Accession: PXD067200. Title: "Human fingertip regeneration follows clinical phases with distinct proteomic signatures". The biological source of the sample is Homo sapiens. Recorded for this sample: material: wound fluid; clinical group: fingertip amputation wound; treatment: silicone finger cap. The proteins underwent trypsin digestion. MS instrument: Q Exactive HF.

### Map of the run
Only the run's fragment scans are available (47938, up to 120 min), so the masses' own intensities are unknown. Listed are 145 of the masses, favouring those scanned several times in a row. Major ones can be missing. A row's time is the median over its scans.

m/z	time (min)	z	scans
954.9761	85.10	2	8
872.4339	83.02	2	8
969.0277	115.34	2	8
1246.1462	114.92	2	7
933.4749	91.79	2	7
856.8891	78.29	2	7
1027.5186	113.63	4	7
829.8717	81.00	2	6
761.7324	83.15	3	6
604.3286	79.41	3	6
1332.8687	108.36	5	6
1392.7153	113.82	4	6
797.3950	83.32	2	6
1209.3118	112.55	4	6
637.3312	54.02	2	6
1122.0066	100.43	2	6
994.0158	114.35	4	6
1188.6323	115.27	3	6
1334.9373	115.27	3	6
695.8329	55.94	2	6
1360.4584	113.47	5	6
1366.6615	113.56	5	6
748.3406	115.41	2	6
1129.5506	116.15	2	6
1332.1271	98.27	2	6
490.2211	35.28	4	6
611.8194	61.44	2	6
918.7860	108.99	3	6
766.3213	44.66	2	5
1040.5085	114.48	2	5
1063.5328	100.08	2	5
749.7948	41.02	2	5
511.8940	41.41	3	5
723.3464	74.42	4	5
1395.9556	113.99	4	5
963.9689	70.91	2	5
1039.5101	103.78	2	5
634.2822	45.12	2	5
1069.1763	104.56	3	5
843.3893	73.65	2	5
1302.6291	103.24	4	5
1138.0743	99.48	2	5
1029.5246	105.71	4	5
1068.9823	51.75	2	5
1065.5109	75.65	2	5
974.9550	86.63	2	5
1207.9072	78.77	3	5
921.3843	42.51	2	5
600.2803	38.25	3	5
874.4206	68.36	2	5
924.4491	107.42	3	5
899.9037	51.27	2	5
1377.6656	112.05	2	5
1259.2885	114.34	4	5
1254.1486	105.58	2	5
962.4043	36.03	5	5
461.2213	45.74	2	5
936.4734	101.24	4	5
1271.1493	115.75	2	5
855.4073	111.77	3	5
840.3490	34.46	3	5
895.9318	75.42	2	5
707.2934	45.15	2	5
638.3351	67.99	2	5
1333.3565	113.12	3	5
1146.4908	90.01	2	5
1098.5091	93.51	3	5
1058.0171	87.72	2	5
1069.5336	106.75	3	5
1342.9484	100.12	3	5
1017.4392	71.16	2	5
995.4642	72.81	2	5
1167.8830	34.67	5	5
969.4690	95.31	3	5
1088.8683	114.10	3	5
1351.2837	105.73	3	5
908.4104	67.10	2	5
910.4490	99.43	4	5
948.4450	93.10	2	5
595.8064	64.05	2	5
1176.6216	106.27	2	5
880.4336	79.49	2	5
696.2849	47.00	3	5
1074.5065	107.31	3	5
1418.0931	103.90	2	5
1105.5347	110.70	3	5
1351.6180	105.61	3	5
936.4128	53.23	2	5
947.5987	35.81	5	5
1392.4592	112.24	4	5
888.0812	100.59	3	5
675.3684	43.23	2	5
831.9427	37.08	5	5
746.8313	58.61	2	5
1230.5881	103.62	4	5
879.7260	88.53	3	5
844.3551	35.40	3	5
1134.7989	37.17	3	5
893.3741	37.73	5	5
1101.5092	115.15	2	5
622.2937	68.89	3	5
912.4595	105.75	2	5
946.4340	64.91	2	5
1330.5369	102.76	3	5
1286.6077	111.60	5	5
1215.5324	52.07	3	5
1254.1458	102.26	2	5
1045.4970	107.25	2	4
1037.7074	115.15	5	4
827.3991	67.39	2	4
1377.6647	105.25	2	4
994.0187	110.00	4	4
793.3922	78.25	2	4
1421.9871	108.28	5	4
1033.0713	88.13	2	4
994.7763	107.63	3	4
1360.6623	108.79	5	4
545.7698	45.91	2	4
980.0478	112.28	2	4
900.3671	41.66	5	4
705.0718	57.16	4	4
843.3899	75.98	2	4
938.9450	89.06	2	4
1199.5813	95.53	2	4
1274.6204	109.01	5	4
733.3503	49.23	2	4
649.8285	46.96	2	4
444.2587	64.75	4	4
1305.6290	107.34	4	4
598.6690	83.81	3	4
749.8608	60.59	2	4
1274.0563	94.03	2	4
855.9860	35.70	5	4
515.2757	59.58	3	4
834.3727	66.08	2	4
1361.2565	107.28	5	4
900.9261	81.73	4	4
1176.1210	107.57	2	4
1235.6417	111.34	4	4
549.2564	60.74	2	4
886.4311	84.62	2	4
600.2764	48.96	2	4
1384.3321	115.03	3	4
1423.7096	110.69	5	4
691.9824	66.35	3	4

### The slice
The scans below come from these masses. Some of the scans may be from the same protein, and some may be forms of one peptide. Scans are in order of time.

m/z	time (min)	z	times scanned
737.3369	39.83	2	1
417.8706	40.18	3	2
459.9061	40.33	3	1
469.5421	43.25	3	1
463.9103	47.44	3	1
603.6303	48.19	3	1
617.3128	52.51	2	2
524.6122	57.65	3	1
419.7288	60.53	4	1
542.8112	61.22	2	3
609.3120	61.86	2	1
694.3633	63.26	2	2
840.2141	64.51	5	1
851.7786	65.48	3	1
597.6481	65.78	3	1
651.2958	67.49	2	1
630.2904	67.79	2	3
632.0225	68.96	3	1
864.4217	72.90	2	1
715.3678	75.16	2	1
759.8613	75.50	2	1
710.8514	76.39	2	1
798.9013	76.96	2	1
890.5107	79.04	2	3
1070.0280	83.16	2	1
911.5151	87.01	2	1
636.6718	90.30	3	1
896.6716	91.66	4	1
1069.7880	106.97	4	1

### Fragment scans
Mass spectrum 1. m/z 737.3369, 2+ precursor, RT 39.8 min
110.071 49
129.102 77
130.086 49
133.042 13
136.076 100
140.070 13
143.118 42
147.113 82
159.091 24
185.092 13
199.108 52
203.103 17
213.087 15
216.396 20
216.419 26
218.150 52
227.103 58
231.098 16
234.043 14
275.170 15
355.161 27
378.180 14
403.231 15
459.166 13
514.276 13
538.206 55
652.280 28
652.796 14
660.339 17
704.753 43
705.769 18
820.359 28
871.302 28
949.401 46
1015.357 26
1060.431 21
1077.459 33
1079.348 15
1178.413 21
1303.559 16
First choice: GLPEQEC(cam)EQQQK - 99%
Source protein: Involucrin (IVL, P07476)
Marked peaks:
mz,ion
129.10,y1-H2O
130.09,y1-NH3
133.04,Imm-C(cam)
143.12,a2
147.11,y1
275.17,y2
355.16,internal-PEQ
403.23,y3
652.28,y10^2+
820.36,y6
949.40,y7
1060.43,y8-NH3
1077.46,y8
1303.56,y10

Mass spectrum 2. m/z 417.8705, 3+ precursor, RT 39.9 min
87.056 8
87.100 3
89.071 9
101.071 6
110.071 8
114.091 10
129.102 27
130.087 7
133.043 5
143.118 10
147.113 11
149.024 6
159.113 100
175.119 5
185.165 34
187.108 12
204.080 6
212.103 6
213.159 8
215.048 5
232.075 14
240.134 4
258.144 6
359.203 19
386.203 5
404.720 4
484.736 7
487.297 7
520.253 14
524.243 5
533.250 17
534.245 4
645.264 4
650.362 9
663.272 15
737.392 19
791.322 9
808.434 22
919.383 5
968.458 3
First choice: SVEDRFDQQK - 60%
Source protein: Desmoplakin (DSP, P15924), if the peptide is right
Marked peaks:
mz,ion
101.07,Imm-Q
129.10,y1-H2O
130.09,y1-NH3
147.11,y1
159.11,a2
187.11,b2
258.14,y2-NH3
386.20,y3-NH3
524.24,y8-H2O^2+
533.25,y8^2+
Probably mixed in: IVAC(cam)ASYKPSR/3 at m/z 417.89, with y1 175.12, b2 213.16, y3 359.20, y4 487.30, y5 650.36, y6 737.39, y7 808.43, y8 968.46

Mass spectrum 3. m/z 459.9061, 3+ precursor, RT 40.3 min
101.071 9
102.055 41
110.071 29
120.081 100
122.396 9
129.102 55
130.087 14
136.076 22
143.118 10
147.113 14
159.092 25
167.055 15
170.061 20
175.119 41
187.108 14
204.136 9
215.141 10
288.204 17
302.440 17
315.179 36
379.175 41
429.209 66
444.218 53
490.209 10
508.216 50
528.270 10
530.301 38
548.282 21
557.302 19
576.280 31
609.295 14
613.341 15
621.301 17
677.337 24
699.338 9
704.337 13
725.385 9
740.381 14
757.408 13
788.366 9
First choice: KKLEEELEGM(ox)R - 99%
Source protein: Desmoplakin (DSP, P15924)
Marked peaks:
mz,ion
102.06,Imm-E
129.10,b2^2+
175.12,y1
315.18,y3-CH4SO
379.18,y3
444.22,y4-CH4SO
490.21,y4-H2O
508.22,y4
557.30,y5-CH4SO
621.30,y5
740.38,b6-NH3
757.41,b6

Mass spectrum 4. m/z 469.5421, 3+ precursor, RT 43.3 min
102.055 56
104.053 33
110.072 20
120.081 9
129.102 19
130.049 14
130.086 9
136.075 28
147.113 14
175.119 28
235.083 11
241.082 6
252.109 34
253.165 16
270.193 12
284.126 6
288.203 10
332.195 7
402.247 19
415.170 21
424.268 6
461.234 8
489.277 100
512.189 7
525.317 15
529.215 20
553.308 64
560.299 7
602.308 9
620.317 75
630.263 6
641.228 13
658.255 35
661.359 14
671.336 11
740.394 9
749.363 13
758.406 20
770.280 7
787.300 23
First choice: NHYNEEMSNLR - 99%
Source protein: Desmoplakin (DSP, P15924)
Marked peaks:
mz,ion
102.06,Imm-E
104.05,Imm-M
110.07,Imm-H
136.08,Imm-Y
175.12,y1
235.08,b2-NH3
252.11,b2
270.19,y2-H2O
288.20,y2
402.25,y3
415.17,b3
489.28,y4
512.19,b4-NH3
529.22,b4
602.31,y5-H2O
620.32,y5
630.26,a5
641.23,b5-NH3
658.26,b5
749.36,y6
770.28,b6-NH3
787.30,b6

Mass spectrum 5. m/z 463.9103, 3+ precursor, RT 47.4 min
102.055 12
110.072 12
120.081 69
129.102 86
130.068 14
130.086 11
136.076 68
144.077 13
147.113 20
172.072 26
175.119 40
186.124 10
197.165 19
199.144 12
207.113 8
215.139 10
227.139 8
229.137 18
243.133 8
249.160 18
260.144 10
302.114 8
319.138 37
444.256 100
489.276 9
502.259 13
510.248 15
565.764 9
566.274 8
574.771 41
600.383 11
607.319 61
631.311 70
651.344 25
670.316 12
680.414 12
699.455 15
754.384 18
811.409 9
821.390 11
First choice: KLEEELEGMRR - 99%
Source protein: Desmoplakin (DSP, P15924)
Marked peaks:
mz,ion
102.06,Imm-E
175.12,y1
260.14,y4^2+
502.26,y4-NH3
510.25,y8^2+
565.76,y9-H2O^2+
574.77,y9^2+
631.31,y10^2+
Probably mixed in: NGFYPATR/2 at m/z 463.23, with b2 172.07, b3 319.14, y4 444.26, y5 607.32, y6 754.38, y7 811.41

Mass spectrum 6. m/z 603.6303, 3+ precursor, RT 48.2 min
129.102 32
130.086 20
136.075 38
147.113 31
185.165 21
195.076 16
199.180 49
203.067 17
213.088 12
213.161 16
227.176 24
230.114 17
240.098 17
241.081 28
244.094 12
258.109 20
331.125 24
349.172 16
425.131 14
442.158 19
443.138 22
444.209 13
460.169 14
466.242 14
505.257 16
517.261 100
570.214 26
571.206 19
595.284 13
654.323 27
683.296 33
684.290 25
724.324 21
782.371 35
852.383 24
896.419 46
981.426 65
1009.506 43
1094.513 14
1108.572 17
First choice: QESDQLVLNQHPASDK - 99%
Source protein: Desmoplakin (DSP, P15924)
Marked peaks:
mz,ion
129.10,y1-H2O
130.09,y1-NH3
147.11,y1
185.17,internal-LV-CO
203.07,internal-SD
213.16,internal-LV
230.11,a2
240.10,b2-H2O
241.08,b2-NH3
244.09,internal-DQ
258.11,b2
331.13,internal-SDQ
349.17,y3
442.16,b4-H2O
443.14,b4-NH3
444.21,internal-SDQL
460.17,b4
505.26,y9^2+
517.26,y5
570.21,b5-H2O
571.21,b5-NH3
654.32,y6
683.30,b6-H2O
684.29,b6-NH3
782.37,y7
896.42,y8
1009.51,y9
1108.57,y10

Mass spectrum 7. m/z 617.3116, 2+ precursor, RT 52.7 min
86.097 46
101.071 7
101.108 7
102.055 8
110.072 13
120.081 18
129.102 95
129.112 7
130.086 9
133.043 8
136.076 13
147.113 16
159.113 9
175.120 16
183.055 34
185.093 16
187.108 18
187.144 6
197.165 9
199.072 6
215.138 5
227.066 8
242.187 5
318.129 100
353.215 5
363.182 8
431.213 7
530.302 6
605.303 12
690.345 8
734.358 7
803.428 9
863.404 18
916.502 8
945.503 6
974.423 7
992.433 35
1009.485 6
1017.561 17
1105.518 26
First choice: KLEEELEGMR - 99%
Source protein: Desmoplakin (DSP, P15924)
Marked peaks:
mz,ion
86.10,Imm-L/I
101.11,a1
102.06,Imm-E
129.11,Imm-R
175.12,y1
242.19,b2
353.22,b3-H2O
363.18,y3
605.30,y5
734.36,y6
863.40,y7
974.42,y8-H2O
992.43,y8
1105.52,y9

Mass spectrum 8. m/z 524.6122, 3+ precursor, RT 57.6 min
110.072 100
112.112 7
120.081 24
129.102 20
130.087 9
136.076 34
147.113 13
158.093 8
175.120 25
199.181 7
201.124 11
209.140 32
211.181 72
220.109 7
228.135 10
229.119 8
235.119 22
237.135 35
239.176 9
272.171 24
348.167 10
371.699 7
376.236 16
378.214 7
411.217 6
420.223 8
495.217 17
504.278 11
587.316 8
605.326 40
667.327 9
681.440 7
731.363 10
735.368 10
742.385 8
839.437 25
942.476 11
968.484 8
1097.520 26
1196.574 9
First choice: (+26)-LVHVEEPHTETVR - 90%
Source protein: Alpha-2-macroglobulin (A2M, P01023)
Marked peaks:
mz,ion
110.07,Imm-H
112.11,a1
158.09,y1-NH3
175.12,y1
201.12,internal-TV
209.14,internal-VH-CO
211.18,a2
229.12,internal-VE
235.12,internal-PH
237.14,internal-VH
239.18,b2
371.70,y6^2+
376.24,b3
411.22,y7-H2O^2+
420.22,y7^2+
495.22,internal-HVEE
504.28,y4
587.32,y5-H2O
605.33,y5
667.33,y11^2+
742.39,y6
839.44,y7
968.48,y8
1097.52,y9

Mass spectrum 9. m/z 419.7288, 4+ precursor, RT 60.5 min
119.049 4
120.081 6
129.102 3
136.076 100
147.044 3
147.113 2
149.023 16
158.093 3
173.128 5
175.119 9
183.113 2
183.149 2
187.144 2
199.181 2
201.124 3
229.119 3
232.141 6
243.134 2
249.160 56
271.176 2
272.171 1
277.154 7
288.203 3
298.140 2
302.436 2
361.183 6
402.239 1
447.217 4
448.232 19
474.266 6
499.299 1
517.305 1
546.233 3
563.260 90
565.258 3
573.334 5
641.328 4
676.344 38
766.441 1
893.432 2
First choice: LEVHYHNPLVIEGR - 99%
Source protein: Dopamine beta-hydroxylase (DBH, P09172)
Marked peaks:
mz,ion
136.08,Imm-Y
158.09,y1-NH3
175.12,y1
232.14,y2
243.13,b2
361.18,y3
447.22,b7^2+
474.27,y4
573.33,y5
766.44,y7-NH3
893.43,b7

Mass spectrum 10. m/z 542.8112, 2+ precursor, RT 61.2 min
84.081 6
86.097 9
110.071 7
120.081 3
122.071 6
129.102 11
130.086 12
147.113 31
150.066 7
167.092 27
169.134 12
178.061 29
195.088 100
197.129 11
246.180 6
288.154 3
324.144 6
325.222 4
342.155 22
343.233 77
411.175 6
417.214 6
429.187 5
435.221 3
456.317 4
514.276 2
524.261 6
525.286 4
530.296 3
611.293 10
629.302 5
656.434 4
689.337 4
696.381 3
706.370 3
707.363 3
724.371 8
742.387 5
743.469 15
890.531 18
First choice: GHFSISIPVK - 99%
Source protein: Alpha-2-macroglobulin (A2M, P01023)
Marked peaks:
mz,ion
84.08,Imm-K-NH3
86.10,Imm-L/I
110.07,Imm-H
120.08,Imm-F
129.10,y1-H2O
130.09,y1-NH3
147.11,y1
167.09,a2
169.13,internal-PV-CO
195.09,b2
197.13,internal-PV
246.18,y2
288.15,internal-SIS
324.14,b3-H2O
325.22,y3-H2O
342.16,b3
343.23,y3
411.18,b4-H2O
429.19,b4
435.22,internal-FSIS
456.32,y4
524.26,b5-H2O
611.29,b6-H2O
629.30,b6
656.43,y6
724.37,b7-H2O
742.39,b7
743.47,y7
890.53,y8

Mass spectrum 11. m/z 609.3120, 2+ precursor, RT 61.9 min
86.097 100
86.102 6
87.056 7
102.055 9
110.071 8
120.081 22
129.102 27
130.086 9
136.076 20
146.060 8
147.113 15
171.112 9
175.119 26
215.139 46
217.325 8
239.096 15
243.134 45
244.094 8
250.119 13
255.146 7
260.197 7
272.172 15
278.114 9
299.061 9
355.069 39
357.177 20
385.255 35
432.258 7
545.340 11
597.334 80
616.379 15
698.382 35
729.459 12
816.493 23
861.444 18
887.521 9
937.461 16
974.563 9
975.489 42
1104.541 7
First choice: IENYTPDLPR - 99%
Source protein: Interstitial collagenase (MMP1, P03956)
Marked peaks:
mz,ion
86.10,Imm-L/I
87.06,Imm-N
102.06,Imm-E
136.08,Imm-Y
175.12,y1
215.14,a2
243.13,b2
244.09,internal-EN
250.12,internal-NY-CO
255.15,y2-NH3
272.17,y2
278.11,internal-NY
357.18,b3
385.26,y3
597.33,y5
698.38,y6
861.44,y7
975.49,y8
1104.54,y9

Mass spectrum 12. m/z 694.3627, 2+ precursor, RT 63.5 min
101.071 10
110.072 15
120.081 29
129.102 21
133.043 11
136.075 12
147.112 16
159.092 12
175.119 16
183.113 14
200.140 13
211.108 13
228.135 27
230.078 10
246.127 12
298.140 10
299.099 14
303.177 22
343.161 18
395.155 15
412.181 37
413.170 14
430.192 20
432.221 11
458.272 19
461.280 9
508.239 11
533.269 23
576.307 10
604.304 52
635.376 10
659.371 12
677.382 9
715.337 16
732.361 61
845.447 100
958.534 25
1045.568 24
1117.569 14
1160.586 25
First choice: LNDSILQATEQR - 99%
Source protein: Desmoplakin (DSP, P15924)
Marked peaks:
mz,ion
101.07,Imm-Q
175.12,y1
200.14,a2
211.11,b2-NH3
228.14,b2
230.08,internal-ND
303.18,y2
343.16,b3
412.18,b4-H2O
413.17,b4-NH3
430.19,b4
432.22,y3
533.27,y4
604.30,y5
715.34,y6-NH3
732.36,y6
845.45,y7
958.53,y8
1045.57,y9
1160.59,y10

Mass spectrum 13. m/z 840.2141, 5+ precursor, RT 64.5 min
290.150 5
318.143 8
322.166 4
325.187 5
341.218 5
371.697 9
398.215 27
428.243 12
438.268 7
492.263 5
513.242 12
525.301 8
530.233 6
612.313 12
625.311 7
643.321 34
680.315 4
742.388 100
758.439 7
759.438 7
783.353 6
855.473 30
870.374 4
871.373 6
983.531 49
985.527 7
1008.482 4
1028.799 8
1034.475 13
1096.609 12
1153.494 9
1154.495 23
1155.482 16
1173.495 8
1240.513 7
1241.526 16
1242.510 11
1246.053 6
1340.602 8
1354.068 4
First choice: HYQTLVIQLPGYPQHQTVTTTEITHHGTC(cam)QDVN(deam)HNK - 80%; or HYQTLVIQLPGYPQHQTVTTTEITHHGTC(cam)QDVNHN(deam)K - 5%
The fragments leave the site open.
Source protein: Desmoplakin (DSP, P15924)
Marked peaks (top candidate):
mz,ion
318.14,internal-PGY
322.17,b5^2+
341.22,internal-VIQ
371.70,b6^2+
398.22,y3
428.24,b7^2+
492.26,b8^2+
513.24,y4
530.23,b4
612.31,y5
625.31,b5-H2O
643.32,b5
680.32,internal-PGYPQH
742.39,b6
855.47,b7
983.53,b8
1034.48,y27^3+
1096.61,b9
1155.48,y10-H2O
1173.50,y10

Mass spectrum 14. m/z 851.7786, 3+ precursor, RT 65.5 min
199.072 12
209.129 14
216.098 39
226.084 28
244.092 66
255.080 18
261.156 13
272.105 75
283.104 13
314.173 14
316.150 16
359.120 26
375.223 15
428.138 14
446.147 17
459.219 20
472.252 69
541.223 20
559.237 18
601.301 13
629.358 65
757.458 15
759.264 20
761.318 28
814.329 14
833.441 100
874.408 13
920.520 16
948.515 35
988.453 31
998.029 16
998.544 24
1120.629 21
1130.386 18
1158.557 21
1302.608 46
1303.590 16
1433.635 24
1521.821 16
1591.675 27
First choice: NEDSLVFVQTDK(cam)SIYKPGQTVK - 35%
Source protein: Alpha-2-macroglobulin (A2M, P01023), if the peptide is right
Marked peaks:
mz,ion
216.10,a2
226.08,b2-H2O
244.09,b2
316.15,internal-DSL
359.12,b3
428.14,b4-H2O
446.15,b4
541.22,b5-H2O
559.24,b5
629.36,y6
757.46,y7
920.52,y8
948.52,y16^2+
1120.63,y10
1521.82,y13

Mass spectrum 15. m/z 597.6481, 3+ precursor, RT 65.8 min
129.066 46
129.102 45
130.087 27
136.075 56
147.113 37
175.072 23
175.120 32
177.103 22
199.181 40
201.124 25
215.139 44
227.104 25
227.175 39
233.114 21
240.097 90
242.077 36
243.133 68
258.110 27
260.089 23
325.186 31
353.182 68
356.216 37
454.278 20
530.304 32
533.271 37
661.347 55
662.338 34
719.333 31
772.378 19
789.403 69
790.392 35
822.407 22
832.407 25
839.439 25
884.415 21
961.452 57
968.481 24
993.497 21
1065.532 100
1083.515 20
First choice: EQLLELPEQQEGHLK - 90%
Source protein: Involucrin (IVL, P07476)
Marked peaks:
mz,ion
129.10,y1-H2O
130.09,y1-NH3
147.11,y1
240.10,b2-H2O
258.11,b2
353.18,b3-H2O
356.22,internal-LLE
454.28,y4
533.27,y9^2+
822.41,y7-NH3
839.44,y7
968.48,y8
1065.53,y9
Probably mixed in: DSGFQMNQLR/2 at m/z 598.28, with y1 175.12, b3 260.09, y4 530.30, y5 661.35, y6 789.40, y8 993.50

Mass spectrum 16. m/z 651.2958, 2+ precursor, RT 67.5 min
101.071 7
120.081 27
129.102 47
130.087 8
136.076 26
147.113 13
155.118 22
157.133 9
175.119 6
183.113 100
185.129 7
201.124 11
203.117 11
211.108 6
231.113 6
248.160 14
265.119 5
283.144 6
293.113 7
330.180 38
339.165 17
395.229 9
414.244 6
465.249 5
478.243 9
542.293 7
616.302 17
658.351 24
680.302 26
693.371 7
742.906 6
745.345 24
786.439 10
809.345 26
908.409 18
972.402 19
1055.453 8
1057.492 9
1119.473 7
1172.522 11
First choice: (+26)-VGFYESDVM(ox)GR - 85%
Source protein: Alpha-2-macroglobulin (A2M, P01023)
Marked peaks:
mz,ion
120.08,Imm-F
136.08,Imm-Y
155.12,a2
175.12,y1
183.11,b2
265.12,internal-YE-CO
293.11,internal-YE
330.18,b3
414.24,y4-CH4SO
478.24,y4
616.30,y6-CH4SO
680.30,y6
745.35,y7-CH4SO
809.35,y7
908.41,y8-CH4SO
972.40,y8
1119.47,y9

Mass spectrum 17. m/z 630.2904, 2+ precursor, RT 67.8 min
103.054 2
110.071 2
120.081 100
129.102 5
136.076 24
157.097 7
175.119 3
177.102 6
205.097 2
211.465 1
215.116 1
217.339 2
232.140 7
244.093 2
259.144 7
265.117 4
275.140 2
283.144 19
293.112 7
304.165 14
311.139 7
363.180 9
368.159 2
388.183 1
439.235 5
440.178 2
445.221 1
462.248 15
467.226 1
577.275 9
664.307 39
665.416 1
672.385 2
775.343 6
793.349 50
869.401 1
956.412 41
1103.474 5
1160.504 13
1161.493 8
First choice: VGFYESDVMGR - 99%
Source protein: Alpha-2-macroglobulin (A2M, P01023)
Marked peaks:
mz,ion
120.08,Imm-F
129.10,a2
136.08,Imm-Y
157.10,b2
175.12,y1
177.10,internal-GF-CO
205.10,internal-GF
215.12,y2-NH3
232.14,y2
265.12,internal-YE-CO
283.14,internal-FY-CO
293.11,internal-YE
304.17,b3
311.14,internal-FY
363.18,y3
368.16,internal-GFY
439.24,a4
440.18,internal-FYE
445.22,y4-NH3
462.25,y4
467.23,b4
577.28,y5
664.31,y6
775.34,y7-H2O
793.35,y7
956.41,y8
1103.47,y9
1160.50,y10

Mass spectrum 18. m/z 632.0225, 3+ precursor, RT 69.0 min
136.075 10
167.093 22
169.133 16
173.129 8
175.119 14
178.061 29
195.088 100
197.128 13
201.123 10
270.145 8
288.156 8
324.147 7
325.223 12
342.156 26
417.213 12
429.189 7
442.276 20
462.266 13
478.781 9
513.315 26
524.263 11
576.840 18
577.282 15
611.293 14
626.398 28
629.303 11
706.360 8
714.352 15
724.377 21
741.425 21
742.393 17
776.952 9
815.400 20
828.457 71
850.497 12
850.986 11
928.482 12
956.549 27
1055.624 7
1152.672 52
Against scan 10, the neutral mass is about 809.44 Da heavier. The peaks in common include scan 10's b2, b3, b4, b6 and b7. Shifted by that mass: that scan's y1 to 956.55 (y9 here), y2 to 1055.62 (y10 here), y3 to 1152.67 (y11 here).
First choice: GHFSISIPVKSDIAPVAR - 99%
Source protein: Alpha-2-macroglobulin (A2M, P01023)
Marked peaks:
mz,ion
167.09,a2
169.13,internal-PV-CO
173.13,internal-SI-CO
175.12,y1
195.09,b2
197.13,internal-PV
201.12,internal-SI
270.15,internal-SIS-H2O
288.16,internal-SIS
324.15,b3-H2O
325.22,internal-PVK
342.16,b3
429.19,b4
442.28,y4
478.78,y9^2+
513.32,y5
524.26,b5-H2O
576.84,y11^2+
611.29,b6-H2O
626.40,y6
629.30,b6
724.38,b7-H2O
741.43,y7
742.39,b7
776.95,y15^2+
828.46,y8
850.50,y16^2+
956.55,y9
1055.62,y10
1152.67,y11

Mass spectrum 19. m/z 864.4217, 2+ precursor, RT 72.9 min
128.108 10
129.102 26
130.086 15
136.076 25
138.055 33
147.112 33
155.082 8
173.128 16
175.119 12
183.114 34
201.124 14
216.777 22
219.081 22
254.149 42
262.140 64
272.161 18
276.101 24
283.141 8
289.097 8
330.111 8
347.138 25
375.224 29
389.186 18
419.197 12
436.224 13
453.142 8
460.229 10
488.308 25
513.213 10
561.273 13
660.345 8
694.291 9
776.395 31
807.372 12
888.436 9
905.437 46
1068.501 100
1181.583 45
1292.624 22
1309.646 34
First choice: VTAM(ox)QLYEC(cam)QLIDK - 99%
Source protein: Desmoplakin (DSP, P15924)
Marked peaks:
mz,ion
129.10,y1-H2O
130.09,y1-NH3
136.08,Imm-Y
147.11,y1
173.13,a2
183.11,b2-H2O
201.12,b2
219.08,internal-AM(ox)
254.15,b3-H2O
262.14,y2
272.16,b3
276.10,internal-M(ox)Q
289.10,internal-C(cam)Q
347.14,internal-AM(ox)Q
375.22,y3
389.19,internal-M(ox)QL
419.20,b4
453.14,internal-YEC(cam)
488.31,y4
660.35,b6
776.40,y6
905.44,y7
1068.50,y8
1181.58,y9
1292.62,y10-NH3
1309.65,y10

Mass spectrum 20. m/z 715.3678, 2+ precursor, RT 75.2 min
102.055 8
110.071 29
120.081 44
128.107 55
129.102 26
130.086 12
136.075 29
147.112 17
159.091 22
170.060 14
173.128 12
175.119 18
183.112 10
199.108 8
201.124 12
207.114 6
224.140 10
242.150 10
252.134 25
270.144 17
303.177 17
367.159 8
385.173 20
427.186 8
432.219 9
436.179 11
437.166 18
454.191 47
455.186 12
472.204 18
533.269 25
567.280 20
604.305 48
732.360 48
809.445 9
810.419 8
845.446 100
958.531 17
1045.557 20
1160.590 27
Against scan 12, this peptide measures about 42.01 Da heavier. Recurring here: that scan's y3, y4, y5, y6, y7, y8, y9 and y10. Shifted by that mass: scan 12's b2 to 270.14, b3 to 385.17, b4 to 472.20.
First choice: (ac)-LNDSILQATEQR - 90%
Source protein: Desmoplakin (DSP, P15924)
Marked peaks:
mz,ion
102.06,Imm-E
128.11,a1
173.13,internal-SI-CO
175.12,y1
183.11,internal-SI-H2O
201.12,internal-SI
242.15,a2
252.13,b2-H2O
270.14,b2
303.18,y2
367.16,b3-H2O
385.17,b3
432.22,y3
454.19,b4-H2O
472.20,b4
533.27,y4
567.28,b5-H2O
604.31,y5
732.36,y6
845.45,y7
958.53,y8
1045.56,y9
1160.59,y10

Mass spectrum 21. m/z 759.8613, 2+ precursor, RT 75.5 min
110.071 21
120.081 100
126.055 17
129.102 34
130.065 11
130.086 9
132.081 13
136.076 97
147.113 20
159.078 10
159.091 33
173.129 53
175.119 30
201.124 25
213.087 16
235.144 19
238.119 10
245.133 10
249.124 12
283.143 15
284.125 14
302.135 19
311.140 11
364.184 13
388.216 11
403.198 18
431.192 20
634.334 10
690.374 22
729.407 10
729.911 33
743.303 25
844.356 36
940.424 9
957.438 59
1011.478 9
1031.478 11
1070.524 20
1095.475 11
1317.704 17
First choice: ETAFILTGYC(cam)TDK - 99%
Source protein: Dopamine beta-hydroxylase (DBH, P09172)
Marked peaks:
mz,ion
120.08,Imm-F
129.10,y1-H2O
130.09,y1-NH3
136.08,Imm-Y
147.11,y1
159.08,internal-TG
213.09,b2-H2O
284.13,b3-H2O
302.14,b3
431.19,b4-H2O
743.30,y6
844.36,y7
940.42,y8-NH3
957.44,y8
1070.52,y9

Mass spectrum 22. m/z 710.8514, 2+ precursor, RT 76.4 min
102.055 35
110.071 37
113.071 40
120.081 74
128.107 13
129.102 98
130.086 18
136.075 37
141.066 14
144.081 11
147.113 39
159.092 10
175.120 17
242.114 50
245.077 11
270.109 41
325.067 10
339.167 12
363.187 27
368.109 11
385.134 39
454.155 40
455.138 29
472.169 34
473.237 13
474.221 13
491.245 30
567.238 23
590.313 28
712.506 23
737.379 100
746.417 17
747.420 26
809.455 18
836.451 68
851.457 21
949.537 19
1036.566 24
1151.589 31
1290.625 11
First choice: (+26)-NEDSLVFVQTDK - 85%
Source protein: Alpha-2-macroglobulin (A2M, P01023)
Marked peaks:
mz,ion
102.06,Imm-E
113.07,a1
120.08,Imm-F
129.10,y1-H2O
130.09,y1-NH3
141.07,b1
147.11,y1
242.11,a2
245.08,internal-ED
270.11,b2
363.19,y3
368.11,b3-NH3
385.13,b3
454.16,b4-H2O
455.14,b4-NH3
472.17,b4
473.24,y4-H2O
474.22,y4-NH3
491.25,y4
567.24,b5-H2O
590.31,y5
737.38,y6
836.45,y7
949.54,y8
1036.57,y9
1151.59,y10

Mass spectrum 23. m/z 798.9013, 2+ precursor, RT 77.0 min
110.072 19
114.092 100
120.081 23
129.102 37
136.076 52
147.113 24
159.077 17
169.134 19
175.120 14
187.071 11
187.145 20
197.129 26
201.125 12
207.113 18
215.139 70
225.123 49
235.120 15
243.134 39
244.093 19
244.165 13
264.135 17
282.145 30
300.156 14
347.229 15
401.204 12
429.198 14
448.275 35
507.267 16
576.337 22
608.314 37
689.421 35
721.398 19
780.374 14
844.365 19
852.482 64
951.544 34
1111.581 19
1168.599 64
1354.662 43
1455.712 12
First choice: (ac)-VTGEGC(cam)VYLQTSLK - 85%
Source protein: Alpha-2-macroglobulin (A2M, P01023)
Marked peaks:
mz,ion
114.09,a1
129.10,y1-H2O
136.08,Imm-Y
147.11,y1
159.08,internal-TG
187.07,internal-GE
201.13,internal-SL
215.14,a2
225.12,b2-H2O
243.13,b2
244.09,internal-GEG
282.15,b3-H2O
300.16,b3
347.23,y3
401.20,a4
429.20,b4
448.28,y4
576.34,y5
689.42,y6
852.48,y7
951.54,y8
1111.58,y9
1168.60,y10
1354.66,y12
1455.71,y13

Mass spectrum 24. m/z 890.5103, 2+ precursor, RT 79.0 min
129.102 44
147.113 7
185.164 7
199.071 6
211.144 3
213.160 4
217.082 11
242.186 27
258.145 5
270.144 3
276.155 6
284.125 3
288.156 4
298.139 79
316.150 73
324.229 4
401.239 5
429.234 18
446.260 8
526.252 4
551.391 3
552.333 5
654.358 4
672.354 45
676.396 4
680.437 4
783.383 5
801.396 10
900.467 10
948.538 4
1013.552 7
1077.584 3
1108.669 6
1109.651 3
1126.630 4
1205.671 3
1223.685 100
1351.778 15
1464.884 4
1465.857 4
First choice: DTVIKPLLVEPEGLEK - 99%
Source protein: Alpha-2-macroglobulin (A2M, P01023)
Marked peaks:
mz,ion
129.10,y1-H2O
147.11,y1
185.16,internal-VI-CO
199.07,b2-H2O
211.14,internal-PL
213.16,internal-VI
217.08,b2
242.19,internal-IK
258.15,y2-H2O
276.16,y2
284.13,internal-PEG
288.16,a3
298.14,b3-H2O
316.15,b3
324.23,internal-PLL
401.24,a4
429.23,b4
446.26,y4
526.25,internal-PEGLE
672.35,y6
676.40,y12^2+
783.38,y7-H2O
801.40,y7
900.47,y8
1013.55,y9
1108.67,b10
1126.63,y10
1205.67,y11-H2O
1223.69,y11
1351.78,y12

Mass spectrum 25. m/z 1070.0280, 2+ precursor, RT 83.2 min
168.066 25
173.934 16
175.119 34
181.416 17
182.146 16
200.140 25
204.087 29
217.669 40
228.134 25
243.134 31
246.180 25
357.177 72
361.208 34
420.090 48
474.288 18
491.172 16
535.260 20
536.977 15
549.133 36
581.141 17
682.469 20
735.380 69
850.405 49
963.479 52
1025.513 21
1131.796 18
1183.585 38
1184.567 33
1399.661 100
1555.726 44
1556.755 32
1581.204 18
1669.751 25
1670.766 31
First choice: LENINGVTDGYLN(deam)SLC(cam)TVR - 99%
Source protein: Desmoplakin (DSP, P15924)
Marked peaks:
mz,ion
175.12,y1
200.14,internal-NI-CO
228.13,internal-NI
243.13,b2
357.18,b3
535.26,y4
735.38,y6
850.41,y7
963.48,y8
1183.59,y10
1399.66,y12
1555.73,y14

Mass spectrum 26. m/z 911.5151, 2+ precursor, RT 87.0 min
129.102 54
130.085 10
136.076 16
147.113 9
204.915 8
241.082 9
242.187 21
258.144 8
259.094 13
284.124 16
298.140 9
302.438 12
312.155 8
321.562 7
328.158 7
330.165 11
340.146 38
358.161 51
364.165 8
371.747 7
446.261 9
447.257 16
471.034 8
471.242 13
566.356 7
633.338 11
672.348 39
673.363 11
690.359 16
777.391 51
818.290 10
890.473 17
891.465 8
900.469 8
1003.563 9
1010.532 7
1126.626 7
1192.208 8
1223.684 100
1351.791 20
Compared with scan 24, the neutral mass is about 42.01 Da heavier. The peaks in common include that scan's y1, y4, y6, y8, y10, y11 and y12. Shifted by that mass: scan 24's b2 to 259.09, b3 to 358.16, b4 to 471.24.
First choice: (ac)-DTVIKPLLVEPEGLEK - 75%
Source protein: Alpha-2-macroglobulin (A2M, P01023), if the peptide is right
Marked peaks:
mz,ion
129.10,y1-H2O
130.09,y1-NH3
147.11,y1
241.08,b2-H2O
242.19,internal-IK
258.14,y2-H2O
259.09,b2
284.12,internal-PEG
330.17,a3
340.15,b3-H2O
358.16,b3
446.26,y4
471.24,b4
672.35,y6
900.47,y8
1126.63,y10
1223.68,y11
1351.79,y12

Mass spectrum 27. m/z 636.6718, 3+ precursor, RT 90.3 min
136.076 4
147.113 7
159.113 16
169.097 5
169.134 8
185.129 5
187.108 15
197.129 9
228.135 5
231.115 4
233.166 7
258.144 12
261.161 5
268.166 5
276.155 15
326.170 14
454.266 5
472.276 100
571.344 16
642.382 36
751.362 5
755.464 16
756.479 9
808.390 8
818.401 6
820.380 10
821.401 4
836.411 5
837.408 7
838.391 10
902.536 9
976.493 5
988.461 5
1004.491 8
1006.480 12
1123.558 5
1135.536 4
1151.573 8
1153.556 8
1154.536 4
First choice: VSVQLEASPAFLAVPVEK with an aluminium ion in place of three protons (+23.958 Da); the site is not settled - 90%
Source protein: Alpha-2-macroglobulin (A2M, P01023)
Marked peaks:
mz,ion
147.11,y1
159.11,a2
169.10,b2-H2O
169.13,internal-VP-CO
185.13,internal-LA
187.11,b2
197.13,internal-VP
228.14,internal-VQ
233.17,internal-FL-CO
258.14,y2-H2O
261.16,internal-FL
268.17,b3-H2O
276.16,y2
326.17,internal-PVE
454.27,y4-H2O
472.28,y4
571.34,y5
642.38,y6
751.36,b7
755.46,y7
820.38,b8-H2O
838.39,b8
902.54,y8
988.46,b10-H2O
1006.48,b10
1135.54,b11-H2O
1153.56,b11

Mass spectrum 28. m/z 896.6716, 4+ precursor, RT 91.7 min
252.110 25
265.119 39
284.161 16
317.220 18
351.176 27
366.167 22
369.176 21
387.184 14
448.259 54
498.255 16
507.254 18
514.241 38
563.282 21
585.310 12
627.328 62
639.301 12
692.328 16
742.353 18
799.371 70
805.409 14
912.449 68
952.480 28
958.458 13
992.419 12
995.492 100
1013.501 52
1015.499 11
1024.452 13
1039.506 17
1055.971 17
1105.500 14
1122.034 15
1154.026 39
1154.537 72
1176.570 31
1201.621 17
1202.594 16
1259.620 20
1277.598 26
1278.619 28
First choice: HNVYIN(deam)GITYTPVSSTNEKDM(ox)YSFLEDMGLK - 98%
Source protein: Alpha-2-macroglobulin (A2M, P01023)
Marked peaks:
mz,ion
252.11,b2
265.12,internal-TY
284.16,internal-PVS
317.22,y3
351.18,b3
366.17,internal-TYT
387.18,internal-N(deam)GIT
448.26,y4
498.26,b9-H2O^2+
507.25,b9^2+
514.24,b4
563.28,y5
627.33,b5
639.30,b11^2+
692.33,y6
742.35,b6
799.37,b7
805.41,y7
912.45,b8
952.48,y8
995.49,b9-H2O
1013.50,b9
1039.51,y9
1055.97,y18^2+
1105.50,y19^2+
1122.03,y20-CH4SO^2+
1154.03,y20^2+
1154.54,y20^2+ isotope
1176.57,b10
1202.59,y10
1259.62,b11-H2O
1277.60,b11

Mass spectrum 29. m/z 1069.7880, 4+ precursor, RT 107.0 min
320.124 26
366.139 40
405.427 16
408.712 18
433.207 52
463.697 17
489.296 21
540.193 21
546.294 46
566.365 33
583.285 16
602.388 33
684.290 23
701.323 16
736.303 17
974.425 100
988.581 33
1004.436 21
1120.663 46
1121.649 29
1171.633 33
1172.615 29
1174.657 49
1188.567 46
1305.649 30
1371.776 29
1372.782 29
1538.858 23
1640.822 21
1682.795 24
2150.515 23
First choice: QESDQLVLNQHPASDKIEAYM(ox)DTLQTQWSWILQITK isolated at M+2 - 50%
Source protein: Desmoplakin (DSP, P15924), if the peptide is right
Marked peaks:
mz,ion
489.30,y4
602.39,y5
684.29,b6-NH3
701.32,b6
988.58,y8
1174.66,y9

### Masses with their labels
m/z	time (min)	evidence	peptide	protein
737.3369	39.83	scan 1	GLPEQEC(cam)EQQQK	IVL
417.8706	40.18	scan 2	SVEDRFDQQK (uncertain)	DSP, if the peptide is right
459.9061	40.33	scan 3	KKLEEELEGM(ox)R	DSP
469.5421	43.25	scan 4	NHYNEEMSNLR	DSP
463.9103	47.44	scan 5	KLEEELEGMRR	DSP
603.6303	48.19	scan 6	QESDQLVLNQHPASDK	DSP
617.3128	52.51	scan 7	KLEEELEGMR	DSP
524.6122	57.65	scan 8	(+26)-LVHVEEPHTETVR	A2M
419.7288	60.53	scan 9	LEVHYHNPLVIEGR	DBH
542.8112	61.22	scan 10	GHFSISIPVK	A2M
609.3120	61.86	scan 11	IENYTPDLPR	MMP1
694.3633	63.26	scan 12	LNDSILQATEQR	DSP
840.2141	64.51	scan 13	HYQTLVIQLPGYPQHQTVTTTEITHHGTC(cam)QDVN(deam)HNK (site uncertain)	DSP
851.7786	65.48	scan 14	NEDSLVFVQTDK(cam)SIYKPGQTVK (only a guess)	A2M, if the peptide is right
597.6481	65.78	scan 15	EQLLELPEQQEGHLK	IVL
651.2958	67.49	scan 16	(+26)-VGFYESDVM(ox)GR	A2M
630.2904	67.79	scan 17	VGFYESDVMGR	A2M
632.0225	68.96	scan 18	GHFSISIPVKSDIAPVAR	A2M
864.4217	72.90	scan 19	VTAM(ox)QLYEC(cam)QLIDK	DSP
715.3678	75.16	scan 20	(ac)-LNDSILQATEQR	DSP
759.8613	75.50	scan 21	ETAFILTGYC(cam)TDK	DBH
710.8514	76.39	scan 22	(+26)-NEDSLVFVQTDK	A2M
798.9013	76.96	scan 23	(ac)-VTGEGC(cam)VYLQTSLK	A2M
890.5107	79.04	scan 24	DTVIKPLLVEPEGLEK	A2M
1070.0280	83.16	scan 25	LENINGVTDGYLN(deam)SLC(cam)TVR	DSP
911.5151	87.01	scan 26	(ac)-DTVIKPLLVEPEGLEK (uncertain)	A2M, if the peptide is right
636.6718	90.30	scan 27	VSVQLEASPAFLAVPVEK and an aluminium ion in place of three protons (+23.958 Da), position not fixed by the fragments	A2M
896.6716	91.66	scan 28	HNVYIN(deam)GITYTPVSSTNEKDM(ox)YSFLEDMGLK	A2M
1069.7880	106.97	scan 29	QESDQLVLNQHPASDKIEAYM(ox)DTLQTQWSWILQITK isolated at M+2 (uncertain)	DSP, if the peptide is right

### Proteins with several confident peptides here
- Scans 1 and 15: 2 peptides of Involucrin (IVL, P07476). These scans cover residues 69-80 and 150-164 of its 585 residues.
- Scans 3, 4, 5, 6, 7, 12, 13, 19, 20 and 25: 9 peptides of Desmoplakin (DSP, P15924). These scans cover residues 331-346, 618-653, 753-771, 1197-1207, 1256-1267, 1592-1603 and 1975-1988 of its 2871 residues. Scans 2 and 29 may belong here too.
- Scans 8, 10, 16, 17, 18, 22, 23, 24, 27 and 28: 9 peptides of Alpha-2-macroglobulin (A2M, P01023). These scans cover residues 124-135, 522-539, 646-676, 705-715, 720-732, 824-841, 897-912 and 1316-1329 of its 1474 residues. Scans 14 and 26 may belong here too.
- Scans 9 and 21: 2 peptides of Dopamine beta-hydroxylase (DBH, P09172). These scans cover residues 330-343 and 381-393 of its 617 residues.